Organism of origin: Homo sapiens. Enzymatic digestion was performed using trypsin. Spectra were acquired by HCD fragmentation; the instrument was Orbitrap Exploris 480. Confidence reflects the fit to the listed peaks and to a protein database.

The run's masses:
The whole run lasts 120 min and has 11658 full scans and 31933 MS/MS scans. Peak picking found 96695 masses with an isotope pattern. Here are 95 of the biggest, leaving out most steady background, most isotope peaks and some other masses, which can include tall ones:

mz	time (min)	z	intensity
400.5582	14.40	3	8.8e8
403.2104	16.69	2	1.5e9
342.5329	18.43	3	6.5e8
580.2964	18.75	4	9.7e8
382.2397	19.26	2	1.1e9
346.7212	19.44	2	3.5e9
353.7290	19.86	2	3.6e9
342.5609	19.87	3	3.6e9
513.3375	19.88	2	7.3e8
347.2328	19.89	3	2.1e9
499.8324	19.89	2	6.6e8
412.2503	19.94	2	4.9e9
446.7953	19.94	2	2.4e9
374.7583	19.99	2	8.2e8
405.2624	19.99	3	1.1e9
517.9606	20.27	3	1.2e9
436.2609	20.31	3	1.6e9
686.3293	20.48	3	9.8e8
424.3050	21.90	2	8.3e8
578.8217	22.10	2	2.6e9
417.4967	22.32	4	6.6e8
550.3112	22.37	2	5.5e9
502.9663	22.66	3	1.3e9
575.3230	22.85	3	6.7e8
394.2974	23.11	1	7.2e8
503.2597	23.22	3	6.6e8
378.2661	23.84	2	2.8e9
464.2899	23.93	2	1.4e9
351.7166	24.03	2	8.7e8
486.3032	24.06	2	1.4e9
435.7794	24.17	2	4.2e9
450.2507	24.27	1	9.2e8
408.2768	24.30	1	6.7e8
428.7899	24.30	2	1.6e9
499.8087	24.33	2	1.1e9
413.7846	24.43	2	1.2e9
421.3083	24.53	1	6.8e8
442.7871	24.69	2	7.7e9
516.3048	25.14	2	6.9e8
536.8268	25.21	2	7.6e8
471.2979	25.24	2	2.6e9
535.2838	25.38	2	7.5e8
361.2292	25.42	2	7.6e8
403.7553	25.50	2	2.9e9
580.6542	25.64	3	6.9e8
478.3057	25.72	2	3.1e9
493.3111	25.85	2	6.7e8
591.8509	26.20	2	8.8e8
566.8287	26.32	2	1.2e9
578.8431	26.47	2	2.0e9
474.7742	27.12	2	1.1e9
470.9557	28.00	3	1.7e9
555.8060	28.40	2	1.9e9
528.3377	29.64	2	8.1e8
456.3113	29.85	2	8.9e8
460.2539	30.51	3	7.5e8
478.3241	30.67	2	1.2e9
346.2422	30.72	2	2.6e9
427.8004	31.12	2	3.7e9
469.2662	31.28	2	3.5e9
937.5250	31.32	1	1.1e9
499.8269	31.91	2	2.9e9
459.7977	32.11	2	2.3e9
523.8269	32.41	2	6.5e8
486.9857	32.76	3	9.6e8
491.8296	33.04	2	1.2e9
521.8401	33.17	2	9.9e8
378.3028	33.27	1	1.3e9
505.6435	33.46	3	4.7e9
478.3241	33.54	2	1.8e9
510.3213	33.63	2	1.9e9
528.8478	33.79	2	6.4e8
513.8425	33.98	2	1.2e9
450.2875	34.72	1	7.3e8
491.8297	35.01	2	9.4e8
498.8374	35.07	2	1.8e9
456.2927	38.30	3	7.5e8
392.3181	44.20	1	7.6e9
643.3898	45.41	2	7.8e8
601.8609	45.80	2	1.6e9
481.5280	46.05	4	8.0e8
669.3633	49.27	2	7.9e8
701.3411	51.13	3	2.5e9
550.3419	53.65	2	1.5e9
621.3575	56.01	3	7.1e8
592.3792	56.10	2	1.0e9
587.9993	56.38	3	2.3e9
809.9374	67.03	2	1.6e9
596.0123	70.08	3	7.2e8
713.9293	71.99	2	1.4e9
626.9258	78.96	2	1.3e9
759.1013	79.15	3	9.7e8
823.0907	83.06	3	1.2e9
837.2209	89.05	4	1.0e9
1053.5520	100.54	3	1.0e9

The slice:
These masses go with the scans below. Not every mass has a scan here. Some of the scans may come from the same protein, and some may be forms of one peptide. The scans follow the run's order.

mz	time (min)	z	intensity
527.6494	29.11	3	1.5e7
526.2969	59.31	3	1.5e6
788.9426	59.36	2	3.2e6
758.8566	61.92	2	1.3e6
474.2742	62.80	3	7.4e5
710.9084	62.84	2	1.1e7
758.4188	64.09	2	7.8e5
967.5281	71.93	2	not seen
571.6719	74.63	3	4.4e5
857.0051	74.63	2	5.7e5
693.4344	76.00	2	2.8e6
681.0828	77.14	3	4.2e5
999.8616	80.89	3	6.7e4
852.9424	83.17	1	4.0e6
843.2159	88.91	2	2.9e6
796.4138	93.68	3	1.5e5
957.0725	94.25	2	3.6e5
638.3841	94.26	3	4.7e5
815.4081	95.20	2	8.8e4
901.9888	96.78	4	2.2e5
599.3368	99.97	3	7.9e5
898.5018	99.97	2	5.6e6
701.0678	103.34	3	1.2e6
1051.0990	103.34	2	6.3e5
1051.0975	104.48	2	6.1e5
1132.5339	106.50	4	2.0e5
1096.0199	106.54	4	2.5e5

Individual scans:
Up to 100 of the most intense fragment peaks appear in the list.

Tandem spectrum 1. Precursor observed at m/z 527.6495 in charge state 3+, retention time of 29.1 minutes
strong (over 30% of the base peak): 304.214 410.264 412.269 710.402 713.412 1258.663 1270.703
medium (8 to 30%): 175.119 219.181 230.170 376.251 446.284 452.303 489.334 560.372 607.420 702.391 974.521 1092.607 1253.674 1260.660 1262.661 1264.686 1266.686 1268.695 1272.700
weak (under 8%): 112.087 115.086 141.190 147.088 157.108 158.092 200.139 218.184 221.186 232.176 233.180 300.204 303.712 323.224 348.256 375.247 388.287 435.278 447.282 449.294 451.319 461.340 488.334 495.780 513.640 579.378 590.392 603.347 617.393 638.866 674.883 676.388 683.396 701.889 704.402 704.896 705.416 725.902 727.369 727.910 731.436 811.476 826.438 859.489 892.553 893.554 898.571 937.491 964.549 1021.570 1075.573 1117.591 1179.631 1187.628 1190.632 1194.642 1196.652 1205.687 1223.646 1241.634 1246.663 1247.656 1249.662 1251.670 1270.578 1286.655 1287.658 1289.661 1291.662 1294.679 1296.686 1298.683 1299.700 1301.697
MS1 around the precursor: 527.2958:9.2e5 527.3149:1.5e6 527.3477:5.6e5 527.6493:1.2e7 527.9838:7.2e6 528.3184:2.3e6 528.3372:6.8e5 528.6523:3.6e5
Peak identities:
175.119 y(1)
607.420 y(2)
304.214 y(2)++
964.549 y(5)
1021.570 y(6)
1092.607 y(7)
1205.687 y(8)
603.347 y(8)++
376.251 b(1)
489.334 b(2)
560.372 b(3)
617.393 b(4)
731.436 b(5)
859.489 b(6)
974.521 b(7)
157.108 y(1)-H2O
158.092 y(1)-NH3
590.392 y(2)-NH3
705.416 y(3)-NH3
1075.573 y(7)-NH3
348.256 a(1)
461.340 a(2)
112.087 imm R-NH3
Interpretation: (+304.21)-ALAGNQDK(+304.21)R
Certainty: 0.99
From: Alpha-2-macroglobulin (A2M, P01023)

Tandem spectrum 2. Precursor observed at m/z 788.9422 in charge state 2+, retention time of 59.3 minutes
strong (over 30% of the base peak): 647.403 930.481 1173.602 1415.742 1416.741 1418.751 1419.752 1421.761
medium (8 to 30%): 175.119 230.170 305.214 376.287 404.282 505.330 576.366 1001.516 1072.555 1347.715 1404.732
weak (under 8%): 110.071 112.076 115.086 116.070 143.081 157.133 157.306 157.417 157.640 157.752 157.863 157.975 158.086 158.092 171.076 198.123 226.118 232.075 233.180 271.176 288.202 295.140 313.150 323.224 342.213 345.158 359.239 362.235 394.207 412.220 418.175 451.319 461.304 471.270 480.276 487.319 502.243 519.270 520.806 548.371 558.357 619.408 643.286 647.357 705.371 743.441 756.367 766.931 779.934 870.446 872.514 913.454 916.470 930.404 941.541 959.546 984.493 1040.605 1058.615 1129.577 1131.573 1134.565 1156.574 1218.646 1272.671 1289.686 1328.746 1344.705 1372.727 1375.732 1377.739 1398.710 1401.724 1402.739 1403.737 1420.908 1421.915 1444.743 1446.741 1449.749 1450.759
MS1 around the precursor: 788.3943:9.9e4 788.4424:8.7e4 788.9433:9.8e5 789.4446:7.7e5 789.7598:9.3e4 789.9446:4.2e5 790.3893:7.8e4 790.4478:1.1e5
Peak identities:
175.119 y(1)
288.202 y(2)
359.239 y(3)
519.270 y(4)
705.371 y(6)
930.481 y(8)
1001.516 y(9)
1072.555 y(10)
1173.602 y(11)
404.282 b(1)
505.330 b(2)
576.366 b(3)
647.403 b(4)
872.514 b(6)
959.546 b(7)
1058.615 b(8)
1218.646 b(9)
1289.686 b(10)
158.092 y(1)-NH3
271.176 y(2)-NH3
342.213 y(3)-NH3
502.243 y(4)-NH3
913.454 y(8)-NH3
984.493 y(9)-NH3
1156.574 y(11)-NH3
487.319 b(2)-H2O
558.357 b(3)-H2O
941.541 b(7)-H2O
1040.605 b(8)-H2O
376.287 a(1)
548.371 a(3)
619.408 a(4)
779.934 prec-H2O++
295.140 internal PQS-H2O
313.150 internal PQS
345.158 internal C(+57.02)AL
412.220 internal PQSV
418.175 internal SVC(+57.02)A
643.286 internal PQSVC(+57.02)A
305.214 cleaved tag
Interpretation: (+304.21)-VTAAPQSVC(+57.02)ALR
Certainty: 0.99
From: Alpha-2-macroglobulin (A2M, P01023)

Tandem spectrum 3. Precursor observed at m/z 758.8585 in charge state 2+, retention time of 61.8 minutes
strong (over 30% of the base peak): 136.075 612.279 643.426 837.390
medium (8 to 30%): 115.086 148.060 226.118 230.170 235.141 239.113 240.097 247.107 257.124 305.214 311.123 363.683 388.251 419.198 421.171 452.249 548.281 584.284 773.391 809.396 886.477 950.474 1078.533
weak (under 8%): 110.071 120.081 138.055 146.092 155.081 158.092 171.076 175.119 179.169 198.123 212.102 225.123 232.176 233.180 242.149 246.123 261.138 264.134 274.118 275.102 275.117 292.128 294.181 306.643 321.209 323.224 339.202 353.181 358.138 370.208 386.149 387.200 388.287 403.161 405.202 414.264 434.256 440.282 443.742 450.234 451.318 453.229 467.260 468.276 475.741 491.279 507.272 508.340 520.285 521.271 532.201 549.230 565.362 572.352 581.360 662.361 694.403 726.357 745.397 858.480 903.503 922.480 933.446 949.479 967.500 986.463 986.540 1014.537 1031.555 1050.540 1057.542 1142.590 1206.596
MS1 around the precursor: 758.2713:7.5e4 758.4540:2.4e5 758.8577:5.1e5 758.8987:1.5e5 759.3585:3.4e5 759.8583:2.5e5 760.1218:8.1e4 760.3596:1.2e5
Peak identities:
148.060 y(1)
311.123 y(2)
452.249 b(1)
612.279 b(2)
837.390 b(4)
950.474 b(5)
1078.533 b(6)
1206.596 b(7)
421.171 y(3)-H2O
549.230 y(4)-H2O
548.281 b(2)-CH4SO
773.391 b(4)-CH4SO
886.477 b(5)-CH4SO
933.446 b(5)-NH3
1014.537 b(6)-CH4SO
1142.590 b(7)-CH4SO
584.284 a(2)
809.396 a(4)
922.480 a(5)
1050.540 a(6)
339.202 internal PQL
370.208 internal QLQ
386.149 internal C(+57.02)PQ
467.260 internal PQLQ
136.075 imm Y
305.214 cleaved tag
Interpretation: (+304.21)-M(+15.99)C(+57.02)PQLQQYE
Certainty: 0.99
From: Alpha-2-macroglobulin (A2M, P01023)

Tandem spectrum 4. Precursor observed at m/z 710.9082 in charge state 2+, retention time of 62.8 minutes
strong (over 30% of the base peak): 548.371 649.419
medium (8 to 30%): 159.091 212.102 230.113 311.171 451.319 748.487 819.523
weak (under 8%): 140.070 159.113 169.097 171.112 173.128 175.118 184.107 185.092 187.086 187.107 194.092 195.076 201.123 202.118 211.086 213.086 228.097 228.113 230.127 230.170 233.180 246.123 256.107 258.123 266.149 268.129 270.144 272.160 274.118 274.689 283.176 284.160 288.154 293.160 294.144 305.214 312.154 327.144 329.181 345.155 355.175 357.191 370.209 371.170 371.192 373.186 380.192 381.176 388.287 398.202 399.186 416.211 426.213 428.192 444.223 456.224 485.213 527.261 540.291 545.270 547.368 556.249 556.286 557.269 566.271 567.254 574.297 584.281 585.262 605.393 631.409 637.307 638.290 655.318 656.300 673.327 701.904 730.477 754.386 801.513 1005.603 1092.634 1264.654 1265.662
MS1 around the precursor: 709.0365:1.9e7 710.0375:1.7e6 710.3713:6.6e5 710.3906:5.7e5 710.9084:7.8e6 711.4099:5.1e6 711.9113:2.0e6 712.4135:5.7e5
Peak identities:
451.319 y(1)
548.371 y(2)
649.419 y(3)
748.487 y(4)
819.523 y(5)
1005.603 y(6)
1092.634 y(7)
230.113 b(2)
329.181 b(3)
416.211 b(4)
673.327 b(6)
631.409 y(3)-H2O
730.477 y(4)-H2O
801.513 y(5)-H2O
212.102 b(2)-H2O
213.086 b(2)-NH3
311.171 b(3)-H2O
312.154 b(3)-NH3
398.202 b(4)-H2O
399.186 b(4)-NH3
584.281 b(5)-H2O
585.262 b(5)-NH3
655.318 b(6)-H2O
656.300 b(6)-NH3
754.386 b(7)-H2O
202.118 a(2)
701.904 prec-H2O++
159.113 internal VS-CO
169.097 internal VS-H2O
171.112 internal AV
173.128 internal TV-CO
187.107 internal VS
201.123 internal TV
230.127 internal WA-CO
246.123 internal SW-CO
256.107 internal SW-H2O
258.123 internal WA
270.144 internal TVS-H2O
272.160 internal AVT
274.118 internal SW
288.154 internal TVS
327.144 internal SWA-H2O
345.155 internal SWA
355.175 internal VSW-H2O
357.191 internal WAV
373.186 internal VSW
444.223 internal VSWA
159.091 imm W
305.214 cleaved tag
Interpretation: QTVSWAVTPK(+304.21)
Certainty: 0.99
From: Alpha-2-macroglobulin (A2M, P01023)

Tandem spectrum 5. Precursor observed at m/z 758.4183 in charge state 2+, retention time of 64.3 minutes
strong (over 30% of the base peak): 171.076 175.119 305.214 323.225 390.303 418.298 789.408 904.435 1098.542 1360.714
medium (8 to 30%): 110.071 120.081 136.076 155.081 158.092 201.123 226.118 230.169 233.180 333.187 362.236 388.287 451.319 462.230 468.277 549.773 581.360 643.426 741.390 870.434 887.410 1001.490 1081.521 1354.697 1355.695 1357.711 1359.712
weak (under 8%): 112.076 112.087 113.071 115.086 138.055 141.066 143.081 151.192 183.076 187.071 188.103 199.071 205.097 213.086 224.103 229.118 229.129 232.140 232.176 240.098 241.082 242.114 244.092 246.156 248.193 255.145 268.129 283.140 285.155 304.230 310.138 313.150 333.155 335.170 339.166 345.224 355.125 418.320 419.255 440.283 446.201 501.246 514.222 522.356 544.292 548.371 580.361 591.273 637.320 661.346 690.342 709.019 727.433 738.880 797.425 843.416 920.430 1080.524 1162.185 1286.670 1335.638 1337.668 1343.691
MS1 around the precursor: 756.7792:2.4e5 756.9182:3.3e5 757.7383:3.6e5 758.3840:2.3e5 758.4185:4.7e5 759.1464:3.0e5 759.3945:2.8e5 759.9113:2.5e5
Peak identities:
175.119 y(1)
246.156 y(2)
333.187 y(3)
462.230 y(4)
591.273 y(5)
690.342 y(6)
789.408 y(7)
904.435 y(8)
1001.490 y(9)
501.246 y(9)++
1098.542 y(10)
549.773 y(10)++
418.298 b(1)
727.433 b(4)
158.092 y(1)-NH3
229.129 y(2)-NH3
887.410 y(8)-NH3
1080.524 y(10)-H2O
1081.521 y(10)-NH3
390.303 a(1)
201.123 internal VE-CO
213.086 internal PN(+0.98)
229.118 internal VE
310.138 internal PPN(+0.98)
637.320 internal PPN(+0.98)VVE
112.087 imm R-NH3
305.214 cleaved tag
Interpretation: (+304.21)-LPPN(+0.98)VVEESAR
Certainty: 0.99
From: Alpha-2-macroglobulin (A2M, P01023)

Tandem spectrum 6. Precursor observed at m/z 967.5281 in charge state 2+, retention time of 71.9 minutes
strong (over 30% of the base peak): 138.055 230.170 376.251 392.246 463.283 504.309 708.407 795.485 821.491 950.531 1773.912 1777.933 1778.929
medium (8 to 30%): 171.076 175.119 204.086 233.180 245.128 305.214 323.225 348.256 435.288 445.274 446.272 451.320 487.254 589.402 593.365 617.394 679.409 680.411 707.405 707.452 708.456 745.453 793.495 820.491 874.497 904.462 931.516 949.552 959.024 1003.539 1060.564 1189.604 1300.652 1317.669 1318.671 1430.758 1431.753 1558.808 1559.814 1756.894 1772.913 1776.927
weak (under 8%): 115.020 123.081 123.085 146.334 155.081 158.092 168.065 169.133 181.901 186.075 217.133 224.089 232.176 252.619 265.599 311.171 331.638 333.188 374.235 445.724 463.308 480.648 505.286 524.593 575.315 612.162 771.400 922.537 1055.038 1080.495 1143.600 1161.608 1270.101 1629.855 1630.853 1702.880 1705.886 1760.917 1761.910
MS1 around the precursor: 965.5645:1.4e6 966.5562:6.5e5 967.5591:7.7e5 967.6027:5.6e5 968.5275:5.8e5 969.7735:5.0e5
Peak identities:
175.119 y(1)
333.188 y(3)
446.272 y(4)
575.315 y(5)
931.516 y(9)
1189.604 y(11)
1317.669 y(12)
1430.758 y(13)
1558.808 y(14)
376.251 b(1)
504.309 b(2)
617.394 b(3)
745.453 b(4)
874.497 b(5)
1003.539 b(6)
1060.564 b(7)
1161.608 b(8)
158.092 y(1)-NH3
1300.652 y(12)-NH3
771.400 y(14)-NH3++
1143.600 b(8)-H2O
348.256 a(1)
589.402 a(3)
959.024 prec-NH3++
305.214 cleaved tag
Interpretation: (+304.21)-AQIQEEGTVVELTGR
Certainty: 0.99
From: Alpha-2-macroglobulin (A2M, P01023)

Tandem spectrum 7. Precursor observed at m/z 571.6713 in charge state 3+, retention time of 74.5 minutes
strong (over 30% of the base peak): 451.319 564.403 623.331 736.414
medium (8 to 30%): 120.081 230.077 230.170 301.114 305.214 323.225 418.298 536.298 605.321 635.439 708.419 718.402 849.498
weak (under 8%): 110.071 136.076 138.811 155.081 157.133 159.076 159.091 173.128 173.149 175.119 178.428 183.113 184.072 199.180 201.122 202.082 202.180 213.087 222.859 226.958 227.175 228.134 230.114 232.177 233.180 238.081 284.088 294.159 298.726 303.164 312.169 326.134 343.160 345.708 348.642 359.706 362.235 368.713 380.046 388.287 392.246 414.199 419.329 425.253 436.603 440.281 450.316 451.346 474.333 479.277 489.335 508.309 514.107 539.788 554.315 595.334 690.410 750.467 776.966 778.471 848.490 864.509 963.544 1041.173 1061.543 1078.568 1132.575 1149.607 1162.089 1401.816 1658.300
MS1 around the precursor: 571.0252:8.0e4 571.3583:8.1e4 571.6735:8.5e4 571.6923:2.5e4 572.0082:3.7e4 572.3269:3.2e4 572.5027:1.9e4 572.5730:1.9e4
Peak identities:
451.319 y(1)
564.403 y(2)
635.439 y(3)
750.467 y(4)
864.509 y(5)
392.246 b(1)
479.277 b(2)
536.298 b(3)
623.331 b(4)
736.414 b(5)
849.498 b(6)
963.544 b(7)
1078.568 b(8)
1149.607 b(9)
605.321 b(4)-H2O
718.402 b(5)-H2O
1061.543 b(8)-NH3
1132.575 b(9)-NH3
508.309 a(3)
595.334 a(4)
708.419 a(5)
173.128 internal SL-CO
183.113 internal SL-H2O
199.180 internal LL-CO
201.122 internal SL
202.082 internal NN(+0.98)-CO
227.175 internal LL
228.134 internal LN
230.077 internal NN(+0.98)
301.114 internal NN(+0.98)A
343.160 internal LNN(+0.98)
414.199 internal LNN(+0.98)A
305.214 cleaved tag
Interpretation: (+304.21)-SSGSLLNN(+0.98)AIK(+304.21)
Certainty: 0.99
From: Alpha-2-macroglobulin (A2M, P01023) (or a close relative)

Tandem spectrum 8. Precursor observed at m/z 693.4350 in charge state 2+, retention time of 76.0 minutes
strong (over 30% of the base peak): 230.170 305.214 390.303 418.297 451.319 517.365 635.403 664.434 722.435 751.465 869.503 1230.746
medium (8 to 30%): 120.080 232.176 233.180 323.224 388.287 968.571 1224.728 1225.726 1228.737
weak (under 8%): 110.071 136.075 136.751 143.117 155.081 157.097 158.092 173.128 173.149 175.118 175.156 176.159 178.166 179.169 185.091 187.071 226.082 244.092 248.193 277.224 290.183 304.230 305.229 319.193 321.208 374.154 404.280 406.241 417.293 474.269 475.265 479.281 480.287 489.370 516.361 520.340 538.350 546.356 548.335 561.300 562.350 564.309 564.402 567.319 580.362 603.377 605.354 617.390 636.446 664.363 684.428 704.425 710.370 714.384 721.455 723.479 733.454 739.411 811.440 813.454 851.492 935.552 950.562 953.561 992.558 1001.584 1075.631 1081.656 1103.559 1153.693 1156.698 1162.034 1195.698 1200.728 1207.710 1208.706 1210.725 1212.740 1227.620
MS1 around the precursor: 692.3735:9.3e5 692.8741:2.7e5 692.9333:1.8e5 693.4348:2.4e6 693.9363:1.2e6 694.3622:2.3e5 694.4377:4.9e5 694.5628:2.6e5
Peak identities:
451.319 y(1)
538.350 y(2)
635.403 y(3)
722.435 y(4)
869.503 y(5)
968.571 y(6)
418.297 b(1)
517.365 b(2)
664.434 b(3)
751.465 b(4)
935.552 b(6)
520.340 y(2)-H2O
617.390 y(3)-H2O
704.425 y(4)-H2O
851.492 y(5)-H2O
950.562 y(6)-H2O
733.454 b(4)-H2O
390.303 a(1)
489.370 a(2)
684.428 prec-H2O++
157.097 internal SP-CO
185.091 internal SP
120.080 imm F
305.214 cleaved tag
Interpretation: (+304.21)-LVFSPSK(+304.21)
Certainty: 0.99
From: Alpha-2-macroglobulin (A2M, P01023)

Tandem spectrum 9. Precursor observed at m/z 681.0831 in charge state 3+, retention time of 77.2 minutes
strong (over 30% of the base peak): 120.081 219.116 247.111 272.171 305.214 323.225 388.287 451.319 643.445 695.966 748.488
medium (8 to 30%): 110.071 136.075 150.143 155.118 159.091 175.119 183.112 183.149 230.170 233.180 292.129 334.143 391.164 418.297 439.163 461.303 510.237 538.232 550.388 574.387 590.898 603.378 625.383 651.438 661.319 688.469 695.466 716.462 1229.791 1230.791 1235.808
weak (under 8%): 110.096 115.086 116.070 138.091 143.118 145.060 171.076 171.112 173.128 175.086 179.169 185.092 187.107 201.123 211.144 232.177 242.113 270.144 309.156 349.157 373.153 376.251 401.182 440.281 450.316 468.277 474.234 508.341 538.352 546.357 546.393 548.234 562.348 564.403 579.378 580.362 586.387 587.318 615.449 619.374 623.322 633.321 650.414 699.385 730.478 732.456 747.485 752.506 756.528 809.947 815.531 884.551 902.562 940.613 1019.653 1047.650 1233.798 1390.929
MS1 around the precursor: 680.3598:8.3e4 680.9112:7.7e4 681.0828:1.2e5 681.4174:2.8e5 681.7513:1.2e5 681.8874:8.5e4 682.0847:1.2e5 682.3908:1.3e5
Peak identities:
451.319 y(1)
550.388 y(2)
651.438 y(3)
748.488 y(4)
590.898 y(5)++
1390.929 y(7)
695.966 y(7)++
752.506 y(8)++
247.111 b(2)
334.143 b(3)
391.164 b(4)
538.232 b(5)
730.478 y(4)-H2O
183.112 b(2)-CH4SO
270.144 b(3)-CH4SO
373.153 b(4)-H2O
474.234 b(5)-CH4SO
587.318 b(6)-CH4SO
219.116 a(2)
510.237 a(5)
292.129 internal SGF
643.445 internal PLK(+304.21)
756.528 internal IPLK(+304.21)
940.613 internal PLK(+304.21)PTV
120.081 imm F
305.214 cleaved tag
Interpretation: M(+15.99)VSGFIPLK(+304.21)PTVK(+304.21)
Certainty: 0.99
From: Alpha-2-macroglobulin (A2M, P01023) (or a close relative)

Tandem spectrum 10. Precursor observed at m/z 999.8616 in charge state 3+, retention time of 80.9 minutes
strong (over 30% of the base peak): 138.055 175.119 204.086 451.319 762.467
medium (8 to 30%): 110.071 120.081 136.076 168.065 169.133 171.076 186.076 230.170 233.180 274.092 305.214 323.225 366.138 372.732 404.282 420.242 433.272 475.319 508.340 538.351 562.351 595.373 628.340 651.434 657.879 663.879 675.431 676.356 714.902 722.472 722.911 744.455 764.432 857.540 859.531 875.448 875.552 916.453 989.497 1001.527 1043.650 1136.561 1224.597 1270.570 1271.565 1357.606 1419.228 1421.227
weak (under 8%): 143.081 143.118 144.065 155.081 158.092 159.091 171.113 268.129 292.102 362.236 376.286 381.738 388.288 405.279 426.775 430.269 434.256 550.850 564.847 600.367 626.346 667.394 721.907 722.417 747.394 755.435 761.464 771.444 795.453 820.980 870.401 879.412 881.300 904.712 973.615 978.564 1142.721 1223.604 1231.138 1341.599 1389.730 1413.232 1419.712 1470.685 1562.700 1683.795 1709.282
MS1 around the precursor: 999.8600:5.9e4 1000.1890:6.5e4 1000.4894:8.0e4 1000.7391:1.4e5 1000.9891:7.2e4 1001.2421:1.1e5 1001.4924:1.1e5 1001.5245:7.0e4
Peak identities:
451.319 y(1)
538.351 y(2)
651.434 y(3)
722.472 y(4)
859.531 y(5)
430.269 y(5)++
1043.650 y(7)
1142.721 y(8)
433.272 b(1)
676.356 b(3)
747.394 b(4)
875.448 b(5)
989.497 b(7)
1136.561 b(8)
1223.604 b(9)
405.279 a(1)
110.071 imm H
120.081 imm F
305.214 cleaved tag
Interpretation: (+304.21)-QQN(+0.98)AQGGFSSTQ(+0.98)DTVVALHALSK(+304.21)
Certainty: 0.50
Also possible: (+304.21)-Q(+0.98)QNAQGGFSSTQ(+0.98)DTVVALHALSK(+304.21) - 0.30; (+304.21)-QQ(+0.98)NAQGGFSSTQ(+0.98)DTVVALHALSK(+304.21) - 0.15
The peaks do not settle the modification site.
From: Alpha-2-macroglobulin (A2M, P01023)

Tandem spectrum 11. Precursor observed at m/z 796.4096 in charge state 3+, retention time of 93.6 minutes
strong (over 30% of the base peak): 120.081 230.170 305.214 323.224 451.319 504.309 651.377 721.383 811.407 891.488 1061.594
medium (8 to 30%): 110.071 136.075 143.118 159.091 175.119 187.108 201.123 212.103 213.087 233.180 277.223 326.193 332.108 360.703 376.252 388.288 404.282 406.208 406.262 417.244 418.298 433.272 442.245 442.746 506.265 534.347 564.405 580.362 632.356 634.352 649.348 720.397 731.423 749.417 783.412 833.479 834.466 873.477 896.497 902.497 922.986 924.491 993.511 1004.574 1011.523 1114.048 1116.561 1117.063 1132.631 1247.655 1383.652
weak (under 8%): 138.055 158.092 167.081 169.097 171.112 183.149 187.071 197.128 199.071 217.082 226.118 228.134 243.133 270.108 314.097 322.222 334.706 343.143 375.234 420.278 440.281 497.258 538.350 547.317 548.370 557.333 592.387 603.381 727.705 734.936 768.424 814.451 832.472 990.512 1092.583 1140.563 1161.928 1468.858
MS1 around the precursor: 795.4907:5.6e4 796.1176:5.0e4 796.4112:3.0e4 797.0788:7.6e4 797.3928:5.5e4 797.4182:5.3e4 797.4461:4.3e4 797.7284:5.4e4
Peak identities:
175.119 y(1)
375.234 y(3)
547.317 y(5)
634.352 y(6)
721.383 y(7)
834.466 y(8)
891.488 y(9)
1004.574 y(10)
1061.594 y(11)
1132.631 y(12)
1247.655 y(13)
376.252 b(1)
433.272 b(2)
504.309 b(3)
651.377 b(4)
811.407 b(5)
924.491 b(6)
1011.523 b(7)
1140.563 b(8)
1383.652 b(11)
158.092 y(1)-NH3
873.477 y(9)-H2O
993.511 b(7)-H2O
783.412 a(5)
896.497 a(6)
143.118 internal GL-CO
171.112 internal GL
187.071 internal DA
199.071 internal SE-H2O
201.123 internal LS
217.082 internal SE
228.134 internal GLG
314.097 internal SED-H2O
332.108 internal SED
120.081 imm F
305.214 cleaved tag
Interpretation: (+304.21)-AGAFC(+57.02)LSEDAGLGISSTASLR
Certainty: 0.99
From: Alpha-2-macroglobulin (A2M, P01023) (or a close relative)

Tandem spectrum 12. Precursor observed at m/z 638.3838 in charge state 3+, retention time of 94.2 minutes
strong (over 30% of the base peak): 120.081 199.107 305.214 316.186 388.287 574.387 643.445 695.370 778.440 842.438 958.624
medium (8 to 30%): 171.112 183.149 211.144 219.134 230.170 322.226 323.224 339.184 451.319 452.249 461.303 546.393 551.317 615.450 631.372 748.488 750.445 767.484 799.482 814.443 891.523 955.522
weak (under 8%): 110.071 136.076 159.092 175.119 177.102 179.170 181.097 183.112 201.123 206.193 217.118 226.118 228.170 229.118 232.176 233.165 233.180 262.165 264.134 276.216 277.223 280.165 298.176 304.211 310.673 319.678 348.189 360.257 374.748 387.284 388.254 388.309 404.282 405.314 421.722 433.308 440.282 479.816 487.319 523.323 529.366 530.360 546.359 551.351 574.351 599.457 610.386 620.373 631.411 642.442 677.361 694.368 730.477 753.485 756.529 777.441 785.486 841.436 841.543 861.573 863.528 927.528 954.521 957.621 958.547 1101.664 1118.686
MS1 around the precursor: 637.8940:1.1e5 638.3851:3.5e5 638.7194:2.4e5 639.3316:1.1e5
Peak identities:
219.134 y(2)
316.186 y(3)
748.488 y(4)
374.748 y(4)++
861.573 y(5)
958.624 y(6)
479.816 y(6)++
452.249 b(1)
551.317 b(2)
695.370 b(4)
842.438 b(5)
955.522 b(6)
799.482 b(9)++
201.123 y(2)-H2O
298.176 y(3)-H2O
730.477 y(4)-H2O
487.319 b(2)-CH4SO
574.351 b(3)-CH4SO
631.372 b(4)-CH4SO
677.361 b(4)-H2O
778.440 b(5)-CH4SO
891.523 b(6)-CH4SO
1101.664 b(8)-CH4SO
523.323 a(2)
814.443 a(5)
927.528 a(6)
631.411 internal K(+304.21)PT
643.445 internal PLK(+304.21)
756.529 internal IPLK(+304.21)
841.543 internal PLK(+304.21)PT
120.081 imm F
305.214 cleaved tag
Interpretation: (+304.21)-M(+15.99)VSGFIPLK(+304.21)PTV
Certainty: 0.99
From: Alpha-2-macroglobulin (A2M, P01023) (or a close relative)

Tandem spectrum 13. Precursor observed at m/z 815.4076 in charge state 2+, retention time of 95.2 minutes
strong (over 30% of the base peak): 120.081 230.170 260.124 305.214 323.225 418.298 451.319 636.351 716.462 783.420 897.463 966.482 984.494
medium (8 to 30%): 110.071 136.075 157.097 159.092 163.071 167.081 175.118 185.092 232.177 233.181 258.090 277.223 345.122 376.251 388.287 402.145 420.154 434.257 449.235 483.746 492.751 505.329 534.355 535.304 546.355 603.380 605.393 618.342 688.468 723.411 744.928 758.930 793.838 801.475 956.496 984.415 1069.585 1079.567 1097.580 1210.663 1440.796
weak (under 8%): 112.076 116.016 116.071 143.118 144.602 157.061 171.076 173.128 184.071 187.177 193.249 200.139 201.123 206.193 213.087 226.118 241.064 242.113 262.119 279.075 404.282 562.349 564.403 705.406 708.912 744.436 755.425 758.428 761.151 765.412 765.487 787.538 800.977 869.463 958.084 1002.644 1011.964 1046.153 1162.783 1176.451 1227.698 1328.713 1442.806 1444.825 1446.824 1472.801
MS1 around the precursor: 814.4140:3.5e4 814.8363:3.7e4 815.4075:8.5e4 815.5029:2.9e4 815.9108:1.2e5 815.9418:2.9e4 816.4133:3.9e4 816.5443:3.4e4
Peak identities:
163.071 y(2)
260.124 y(3)
420.154 y(4)
434.257 b(1)
535.304 b(2)
636.351 b(3)
783.420 b(4)
897.463 b(5)
984.494 b(6)
1097.580 b(7)
1210.663 b(8)
242.113 y(3)-H2O
402.145 y(4)-H2O
618.342 b(3)-H2O
765.412 b(4)-H2O
966.482 b(6)-H2O
1079.567 b(7)-H2O
755.425 a(4)
869.463 a(5)
956.496 a(6)
1069.585 a(7)
345.122 internal C(+57.02)PS
120.081 imm F
305.214 cleaved tag
Interpretation: (+304.21)-ETTFNSLLC(+57.02)PSG
Certainty: 0.99
From: Alpha-2-macroglobulin (A2M, P01023)

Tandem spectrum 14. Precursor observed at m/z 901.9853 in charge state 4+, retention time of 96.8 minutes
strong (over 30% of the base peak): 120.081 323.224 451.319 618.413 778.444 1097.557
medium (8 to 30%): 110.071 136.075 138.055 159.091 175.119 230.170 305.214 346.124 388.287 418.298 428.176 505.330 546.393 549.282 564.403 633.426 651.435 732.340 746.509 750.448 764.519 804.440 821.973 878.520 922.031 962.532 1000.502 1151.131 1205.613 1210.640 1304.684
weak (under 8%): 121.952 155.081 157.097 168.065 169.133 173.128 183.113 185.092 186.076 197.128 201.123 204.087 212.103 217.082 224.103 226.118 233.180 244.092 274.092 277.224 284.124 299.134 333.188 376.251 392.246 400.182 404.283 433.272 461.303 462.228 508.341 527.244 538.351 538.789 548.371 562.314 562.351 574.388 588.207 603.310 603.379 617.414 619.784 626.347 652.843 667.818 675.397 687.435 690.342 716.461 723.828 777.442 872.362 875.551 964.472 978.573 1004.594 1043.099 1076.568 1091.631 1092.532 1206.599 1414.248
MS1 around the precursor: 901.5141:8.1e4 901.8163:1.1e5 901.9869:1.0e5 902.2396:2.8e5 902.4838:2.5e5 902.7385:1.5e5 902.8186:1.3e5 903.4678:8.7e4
Relative to scan 5, this peptide measures about 2089.09 Da heavier. The peaks in common include scan 5's y(1), y(3), y(4) and y(6).
Peak identities:
175.119 y(1)
333.188 y(3)
462.228 y(4)
690.342 y(6)
1000.502 y(9)
1097.557 y(10)
549.282 y(10)++
1210.640 y(11)
821.973 y(12)++
878.520 y(13)++
922.031 y(14)++
978.573 y(15)++
1043.099 y(16)++
1151.131 y(18)++
1414.248 y(24)++
392.246 b(1)
505.330 b(2)
618.413 b(3)
778.444 b(4)
962.532 b(6)
1076.568 b(8)
1205.613 b(9)
1304.684 b(10)
750.448 a(4)
244.092 internal GGE
299.134 internal PSGG
346.124 internal SEE
428.176 internal PSGGE
527.244 internal PSGGEV
633.426 internal SLK(+304.21)
746.509 internal LSLK(+304.21)
305.214 cleaved tag
Interpretation: (+304.21)-SLLC(+57.02)PSGGEVSEELSLK(+304.21)LPPNVVEESAR
Certainty: 0.99
From: Alpha-2-macroglobulin (A2M, P01023)

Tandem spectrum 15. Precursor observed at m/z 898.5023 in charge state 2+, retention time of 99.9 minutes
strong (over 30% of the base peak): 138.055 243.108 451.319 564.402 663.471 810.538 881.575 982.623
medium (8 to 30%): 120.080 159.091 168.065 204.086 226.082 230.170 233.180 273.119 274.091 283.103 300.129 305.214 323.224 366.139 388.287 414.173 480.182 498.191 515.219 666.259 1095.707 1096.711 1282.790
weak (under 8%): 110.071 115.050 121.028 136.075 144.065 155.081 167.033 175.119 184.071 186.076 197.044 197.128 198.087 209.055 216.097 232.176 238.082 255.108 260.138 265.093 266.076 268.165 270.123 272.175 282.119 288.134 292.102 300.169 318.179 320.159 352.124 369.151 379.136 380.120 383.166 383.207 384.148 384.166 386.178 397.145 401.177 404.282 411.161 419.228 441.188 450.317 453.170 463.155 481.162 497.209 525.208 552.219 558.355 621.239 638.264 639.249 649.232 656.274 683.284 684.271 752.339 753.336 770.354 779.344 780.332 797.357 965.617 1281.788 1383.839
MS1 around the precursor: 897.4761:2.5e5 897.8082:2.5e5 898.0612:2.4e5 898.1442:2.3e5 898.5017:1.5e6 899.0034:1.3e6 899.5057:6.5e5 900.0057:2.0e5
Peak identities:
451.319 y(1)
564.402 y(2)
663.471 y(3)
810.538 y(4)
881.575 y(5)
982.623 y(6)
1095.707 y(7)
1281.788 y(8)
243.108 b(2)
300.129 b(3)
414.173 b(4)
515.219 b(5)
226.082 b(2)-NH3
282.119 b(3)-H2O
283.103 b(3)-NH3
397.145 b(4)-NH3
497.209 b(5)-H2O
498.191 b(5)-NH3
683.284 b(6)-H2O
684.271 b(6)-NH3
797.357 b(7)-NH3
386.178 a(4)
198.087 internal NT-H2O
216.097 internal NT
255.108 internal GNT-H2O
260.138 internal TW-CO
270.123 internal TW-H2O
272.175 internal WL-CO
273.119 internal GNT
288.134 internal TW
300.169 internal WL
318.179 internal AFV
320.159 internal TAF
401.177 internal QGNT
419.228 internal TAFV
120.080 imm F
159.091 imm W
305.214 cleaved tag
1096.711 y(7) isotope
Interpretation: NQGNTWLTAFVLK(+304.21)
Certainty: 0.99
From: Alpha-2-macroglobulin (A2M, P01023) (or a close relative)

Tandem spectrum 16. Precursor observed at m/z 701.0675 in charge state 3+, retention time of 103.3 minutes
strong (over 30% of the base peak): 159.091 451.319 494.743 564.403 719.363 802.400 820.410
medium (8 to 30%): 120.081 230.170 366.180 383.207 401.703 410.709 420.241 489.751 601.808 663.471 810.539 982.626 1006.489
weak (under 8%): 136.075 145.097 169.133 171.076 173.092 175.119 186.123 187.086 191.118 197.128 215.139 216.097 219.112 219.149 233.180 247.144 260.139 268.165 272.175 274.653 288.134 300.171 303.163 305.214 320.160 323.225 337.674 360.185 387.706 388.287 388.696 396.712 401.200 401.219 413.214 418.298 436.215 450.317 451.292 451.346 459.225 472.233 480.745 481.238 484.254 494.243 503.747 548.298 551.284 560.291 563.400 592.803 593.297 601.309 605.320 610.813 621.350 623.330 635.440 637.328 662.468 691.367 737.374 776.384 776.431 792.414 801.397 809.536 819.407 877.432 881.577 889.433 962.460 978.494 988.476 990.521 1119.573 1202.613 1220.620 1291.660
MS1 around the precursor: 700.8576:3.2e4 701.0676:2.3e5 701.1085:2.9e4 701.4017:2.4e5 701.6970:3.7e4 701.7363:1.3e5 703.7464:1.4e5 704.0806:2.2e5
Against scan 15, the neutral mass is about 305.19 Da heavier. Shared peaks include that scan's y(1), y(2), y(3), y(4), y(5) and y(6). Moved by the same mass: that scan's b(2) to 548.298, b(3) to 605.320, b(4) to 719.363, b(5) to 820.410.
Peak identities:
451.319 y(1)
564.403 y(2)
663.471 y(3)
810.539 y(4)
881.577 y(5)
982.626 y(6)
420.241 b(1)
548.298 b(2)
605.320 b(3)
719.363 b(4)
820.410 b(5)
1006.489 b(6)
1119.573 b(7)
1220.620 b(8)
1291.660 b(9)
802.400 b(5)-H2O
988.476 b(6)-H2O
1202.613 b(8)-H2O
691.367 a(4)
792.414 a(5)
978.494 a(6)
145.097 internal TA-CO
173.092 internal TA
191.118 internal AF-CO
197.128 internal LT-H2O
215.139 internal LT
216.097 internal NT
219.112 internal AF
219.149 internal FV-CO
247.144 internal FV
260.139 internal TW-CO
272.175 internal WL-CO
288.134 internal TW
300.171 internal WL
320.160 internal TAF
383.207 internal TWL-H2O
401.219 internal TWL
120.081 imm F
159.091 imm W
305.214 cleaved tag
Interpretation: (+304.21)-N(+0.98)QGNTWLTAFVLK(+304.21)
Certainty: 0.98
From: Alpha-2-macroglobulin (A2M, P01023) (or a close relative)

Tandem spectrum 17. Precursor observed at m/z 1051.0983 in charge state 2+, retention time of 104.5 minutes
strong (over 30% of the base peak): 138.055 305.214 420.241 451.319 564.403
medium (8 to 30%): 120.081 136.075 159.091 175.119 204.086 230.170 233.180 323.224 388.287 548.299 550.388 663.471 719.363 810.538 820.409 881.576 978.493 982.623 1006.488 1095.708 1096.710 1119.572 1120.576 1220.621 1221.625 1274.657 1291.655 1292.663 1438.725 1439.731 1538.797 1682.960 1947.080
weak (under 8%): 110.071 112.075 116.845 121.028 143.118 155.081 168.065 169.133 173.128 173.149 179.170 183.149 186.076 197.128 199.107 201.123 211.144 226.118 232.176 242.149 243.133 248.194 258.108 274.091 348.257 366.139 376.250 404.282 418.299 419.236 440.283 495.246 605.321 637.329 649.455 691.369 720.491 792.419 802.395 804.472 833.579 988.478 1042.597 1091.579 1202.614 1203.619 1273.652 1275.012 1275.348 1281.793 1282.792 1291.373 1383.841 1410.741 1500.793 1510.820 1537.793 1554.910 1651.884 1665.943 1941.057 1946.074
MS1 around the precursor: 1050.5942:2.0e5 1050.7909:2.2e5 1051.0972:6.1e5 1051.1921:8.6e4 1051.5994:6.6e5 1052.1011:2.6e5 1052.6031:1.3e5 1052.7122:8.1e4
Same neutral mass as scan 16, at another charge. Recurring here: scan 16's b(8), b(9), y(1), y(2), y(3), y(4), y(5) and y(6).
Peak identities:
451.319 y(1)
564.403 y(2)
663.471 y(3)
810.538 y(4)
881.576 y(5)
982.623 y(6)
1095.708 y(7)
1281.793 y(8)
420.241 b(1)
548.299 b(2)
605.321 b(3)
719.363 b(4)
820.409 b(5)
1006.488 b(6)
1119.572 b(7)
1220.621 b(8)
1291.655 b(9)
1438.725 b(10)
1537.793 b(11)
802.395 b(5)-H2O
988.478 b(6)-H2O
1202.614 b(8)-H2O
1273.652 b(9)-H2O
691.369 a(4)
792.419 a(5)
978.493 a(6)
1091.579 a(7)
120.081 imm F
159.091 imm W
305.214 cleaved tag
1096.710 y(7) isotope
1120.576 b(7) isotope
1203.619 b(8)-H2O isotope
1221.625 b(8) isotope
1282.792 y(8) isotope
1292.663 b(9) isotope
1439.731 b(10) isotope
Interpretation: (+304.21)-N(+0.98)QGNTWLTAFVLK(+304.21)
Certainty: 0.99
From: Alpha-2-macroglobulin (A2M, P01023) (or a close relative)

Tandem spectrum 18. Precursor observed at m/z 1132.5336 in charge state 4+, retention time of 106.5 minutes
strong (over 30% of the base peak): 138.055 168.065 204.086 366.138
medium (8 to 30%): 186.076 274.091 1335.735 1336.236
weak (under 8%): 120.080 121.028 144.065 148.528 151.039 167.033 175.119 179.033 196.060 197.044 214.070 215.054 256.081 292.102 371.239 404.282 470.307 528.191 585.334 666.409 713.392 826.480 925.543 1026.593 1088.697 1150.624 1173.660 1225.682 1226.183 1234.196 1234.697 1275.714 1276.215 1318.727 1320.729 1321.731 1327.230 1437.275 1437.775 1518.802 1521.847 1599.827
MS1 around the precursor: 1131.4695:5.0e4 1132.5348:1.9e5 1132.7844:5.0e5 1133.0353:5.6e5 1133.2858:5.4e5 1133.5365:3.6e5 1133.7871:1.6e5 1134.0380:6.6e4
Peak identities:
175.119 y(1)
371.239 y(3)
470.307 y(4)
585.334 y(5)
713.392 y(6)
826.480 y(7)
925.543 y(8)
1026.593 y(9)
1173.660 y(10)
1320.729 y(11)
404.282 b(1)
138.055 HexNAc fragment oxonium
144.065 HexNAc fragment oxonium
168.065 HexNAc-2H2O oxonium
186.076 HexNAc-H2O oxonium
204.086 HexNAc oxonium
274.091 NeuAc-H2O oxonium
292.102 NeuAc oxonium
366.138 HexHexNAc oxonium
528.191 Hex2HexNAc oxonium
1234.196 Y0++
1335.735 Y1++
1437.275 Y2++
120.080 imm F
1234.697 Y0++ isotope
1321.731 y(11) isotope
1336.236 Y1++ isotope
1437.775 Y2++ isotope
Interpretation: (+304.21)-VSNQTLSLFFTVLQDVPVR with an N-glycan of about 2060 Da, composition not settled
Certainty: 0.90
From: Alpha-2-macroglobulin (A2M, P01023)

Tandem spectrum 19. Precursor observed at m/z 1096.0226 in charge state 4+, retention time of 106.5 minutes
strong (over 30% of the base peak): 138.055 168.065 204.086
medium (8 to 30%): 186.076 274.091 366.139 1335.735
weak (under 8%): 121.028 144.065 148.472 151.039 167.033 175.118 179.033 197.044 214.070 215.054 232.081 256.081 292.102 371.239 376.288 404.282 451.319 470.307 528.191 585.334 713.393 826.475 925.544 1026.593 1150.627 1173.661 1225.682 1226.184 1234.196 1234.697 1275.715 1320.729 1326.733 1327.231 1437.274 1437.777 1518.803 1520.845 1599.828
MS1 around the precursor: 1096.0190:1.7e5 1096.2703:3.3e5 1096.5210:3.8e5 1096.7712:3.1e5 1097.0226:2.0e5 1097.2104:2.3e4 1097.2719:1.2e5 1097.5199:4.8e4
Peak identities:
175.118 y(1)
371.239 y(3)
470.307 y(4)
585.334 y(5)
713.393 y(6)
826.475 y(7)
925.544 y(8)
1026.593 y(9)
1173.661 y(10)
1320.729 y(11)
1520.845 y(13)
404.282 b(1)
376.288 a(1)
138.055 HexNAc fragment oxonium
144.065 HexNAc fragment oxonium
168.065 HexNAc-2H2O oxonium
186.076 HexNAc-H2O oxonium
204.086 HexNAc oxonium
274.091 NeuAc-H2O oxonium
292.102 NeuAc oxonium
366.139 HexHexNAc oxonium
528.191 Hex2HexNAc oxonium
1234.196 Y0++
1335.735 Y1++
1437.274 Y2++
1234.697 Y0++ isotope
1437.777 Y2++ isotope
Interpretation: (+304.21)-VSN(+1913.68)QTLSLFFTVLQDVPVR
Certainty: 0.90
From: Alpha-2-macroglobulin (A2M, P01023)

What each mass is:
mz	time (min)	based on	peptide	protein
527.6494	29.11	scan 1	(+304.21)-ALAGNQDK(+304.21)R	A2M
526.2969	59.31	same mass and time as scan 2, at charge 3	(+304.21)-VTAAPQSVC(+57.02)ALR	A2M
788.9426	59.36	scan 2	(+304.21)-VTAAPQSVC(+57.02)ALR	A2M
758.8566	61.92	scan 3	(+304.21)-M(+15.99)C(+57.02)PQLQQYE	A2M
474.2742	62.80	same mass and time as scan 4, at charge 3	QTVSWAVTPK(+304.21)	A2M
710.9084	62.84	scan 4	QTVSWAVTPK(+304.21)	A2M
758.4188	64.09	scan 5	(+304.21)-LPPN(+0.98)VVEESAR	A2M
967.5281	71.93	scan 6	(+304.21)-AQIQEEGTVVELTGR	A2M
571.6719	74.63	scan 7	(+304.21)-SSGSLLNN(+0.98)AIK(+304.21)	A2M (or a close relative)
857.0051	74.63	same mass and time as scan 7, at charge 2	(+304.21)-SSGSLLNN(+0.98)AIK(+304.21)	A2M (or a close relative)
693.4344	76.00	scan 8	(+304.21)-LVFSPSK(+304.21)	A2M
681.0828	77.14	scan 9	M(+15.99)VSGFIPLK(+304.21)PTVK(+304.21)	A2M (or a close relative)
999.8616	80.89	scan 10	(+304.21)-QQN(+0.98)AQGGFSSTQ(+0.98)DTVVALHALSK(+304.21) (site uncertain)	A2M
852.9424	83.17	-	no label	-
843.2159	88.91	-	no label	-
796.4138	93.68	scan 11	(+304.21)-AGAFC(+57.02)LSEDAGLGISSTASLR	A2M (or a close relative)
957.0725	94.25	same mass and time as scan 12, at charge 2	(+304.21)-M(+15.99)VSGFIPLK(+304.21)PTV	A2M (or a close relative)
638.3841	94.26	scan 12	(+304.21)-M(+15.99)VSGFIPLK(+304.21)PTV	A2M (or a close relative)
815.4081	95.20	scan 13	(+304.21)-ETTFNSLLC(+57.02)PSG	A2M
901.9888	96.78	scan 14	(+304.21)-SLLC(+57.02)PSGGEVSEELSLK(+304.21)LPPNVVEESAR	A2M
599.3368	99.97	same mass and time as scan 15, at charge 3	NQGNTWLTAFVLK(+304.21)	A2M (or a close relative)
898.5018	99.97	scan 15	NQGNTWLTAFVLK(+304.21)	A2M (or a close relative)
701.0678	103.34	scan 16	(+304.21)-N(+0.98)QGNTWLTAFVLK(+304.21)	A2M (or a close relative)
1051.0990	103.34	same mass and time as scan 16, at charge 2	(+304.21)-N(+0.98)QGNTWLTAFVLK(+304.21)	A2M (or a close relative)
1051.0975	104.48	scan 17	(+304.21)-N(+0.98)QGNTWLTAFVLK(+304.21)	A2M (or a close relative)
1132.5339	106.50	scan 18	(+304.21)-VSNQTLSLFFTVLQDVPVR plus an N-glycan near 2060 Da; its composition is open	A2M
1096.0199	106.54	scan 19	(+304.21)-VSN(+1913.68)QTLSLFFTVLQDVPVR	A2M

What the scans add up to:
- Scans 1, 2, 3, 4, 5, 6, 7, 8, 9, 10, 11, 12, 13, 14, 15, 16, 17, 18 and 19: 16 peptides of Alpha-2-macroglobulin (A2M, P01023). These scans cover residues 324-338, 450-456, 587-598, 688-696, 767-787, 854-863, 913-945, 1035-1047, 1082-1092, 1155-1163, 1241-1263, 1385-1397 and 1422-1440 of its 1474 residues. 5 of the peptides could also come from a close relative.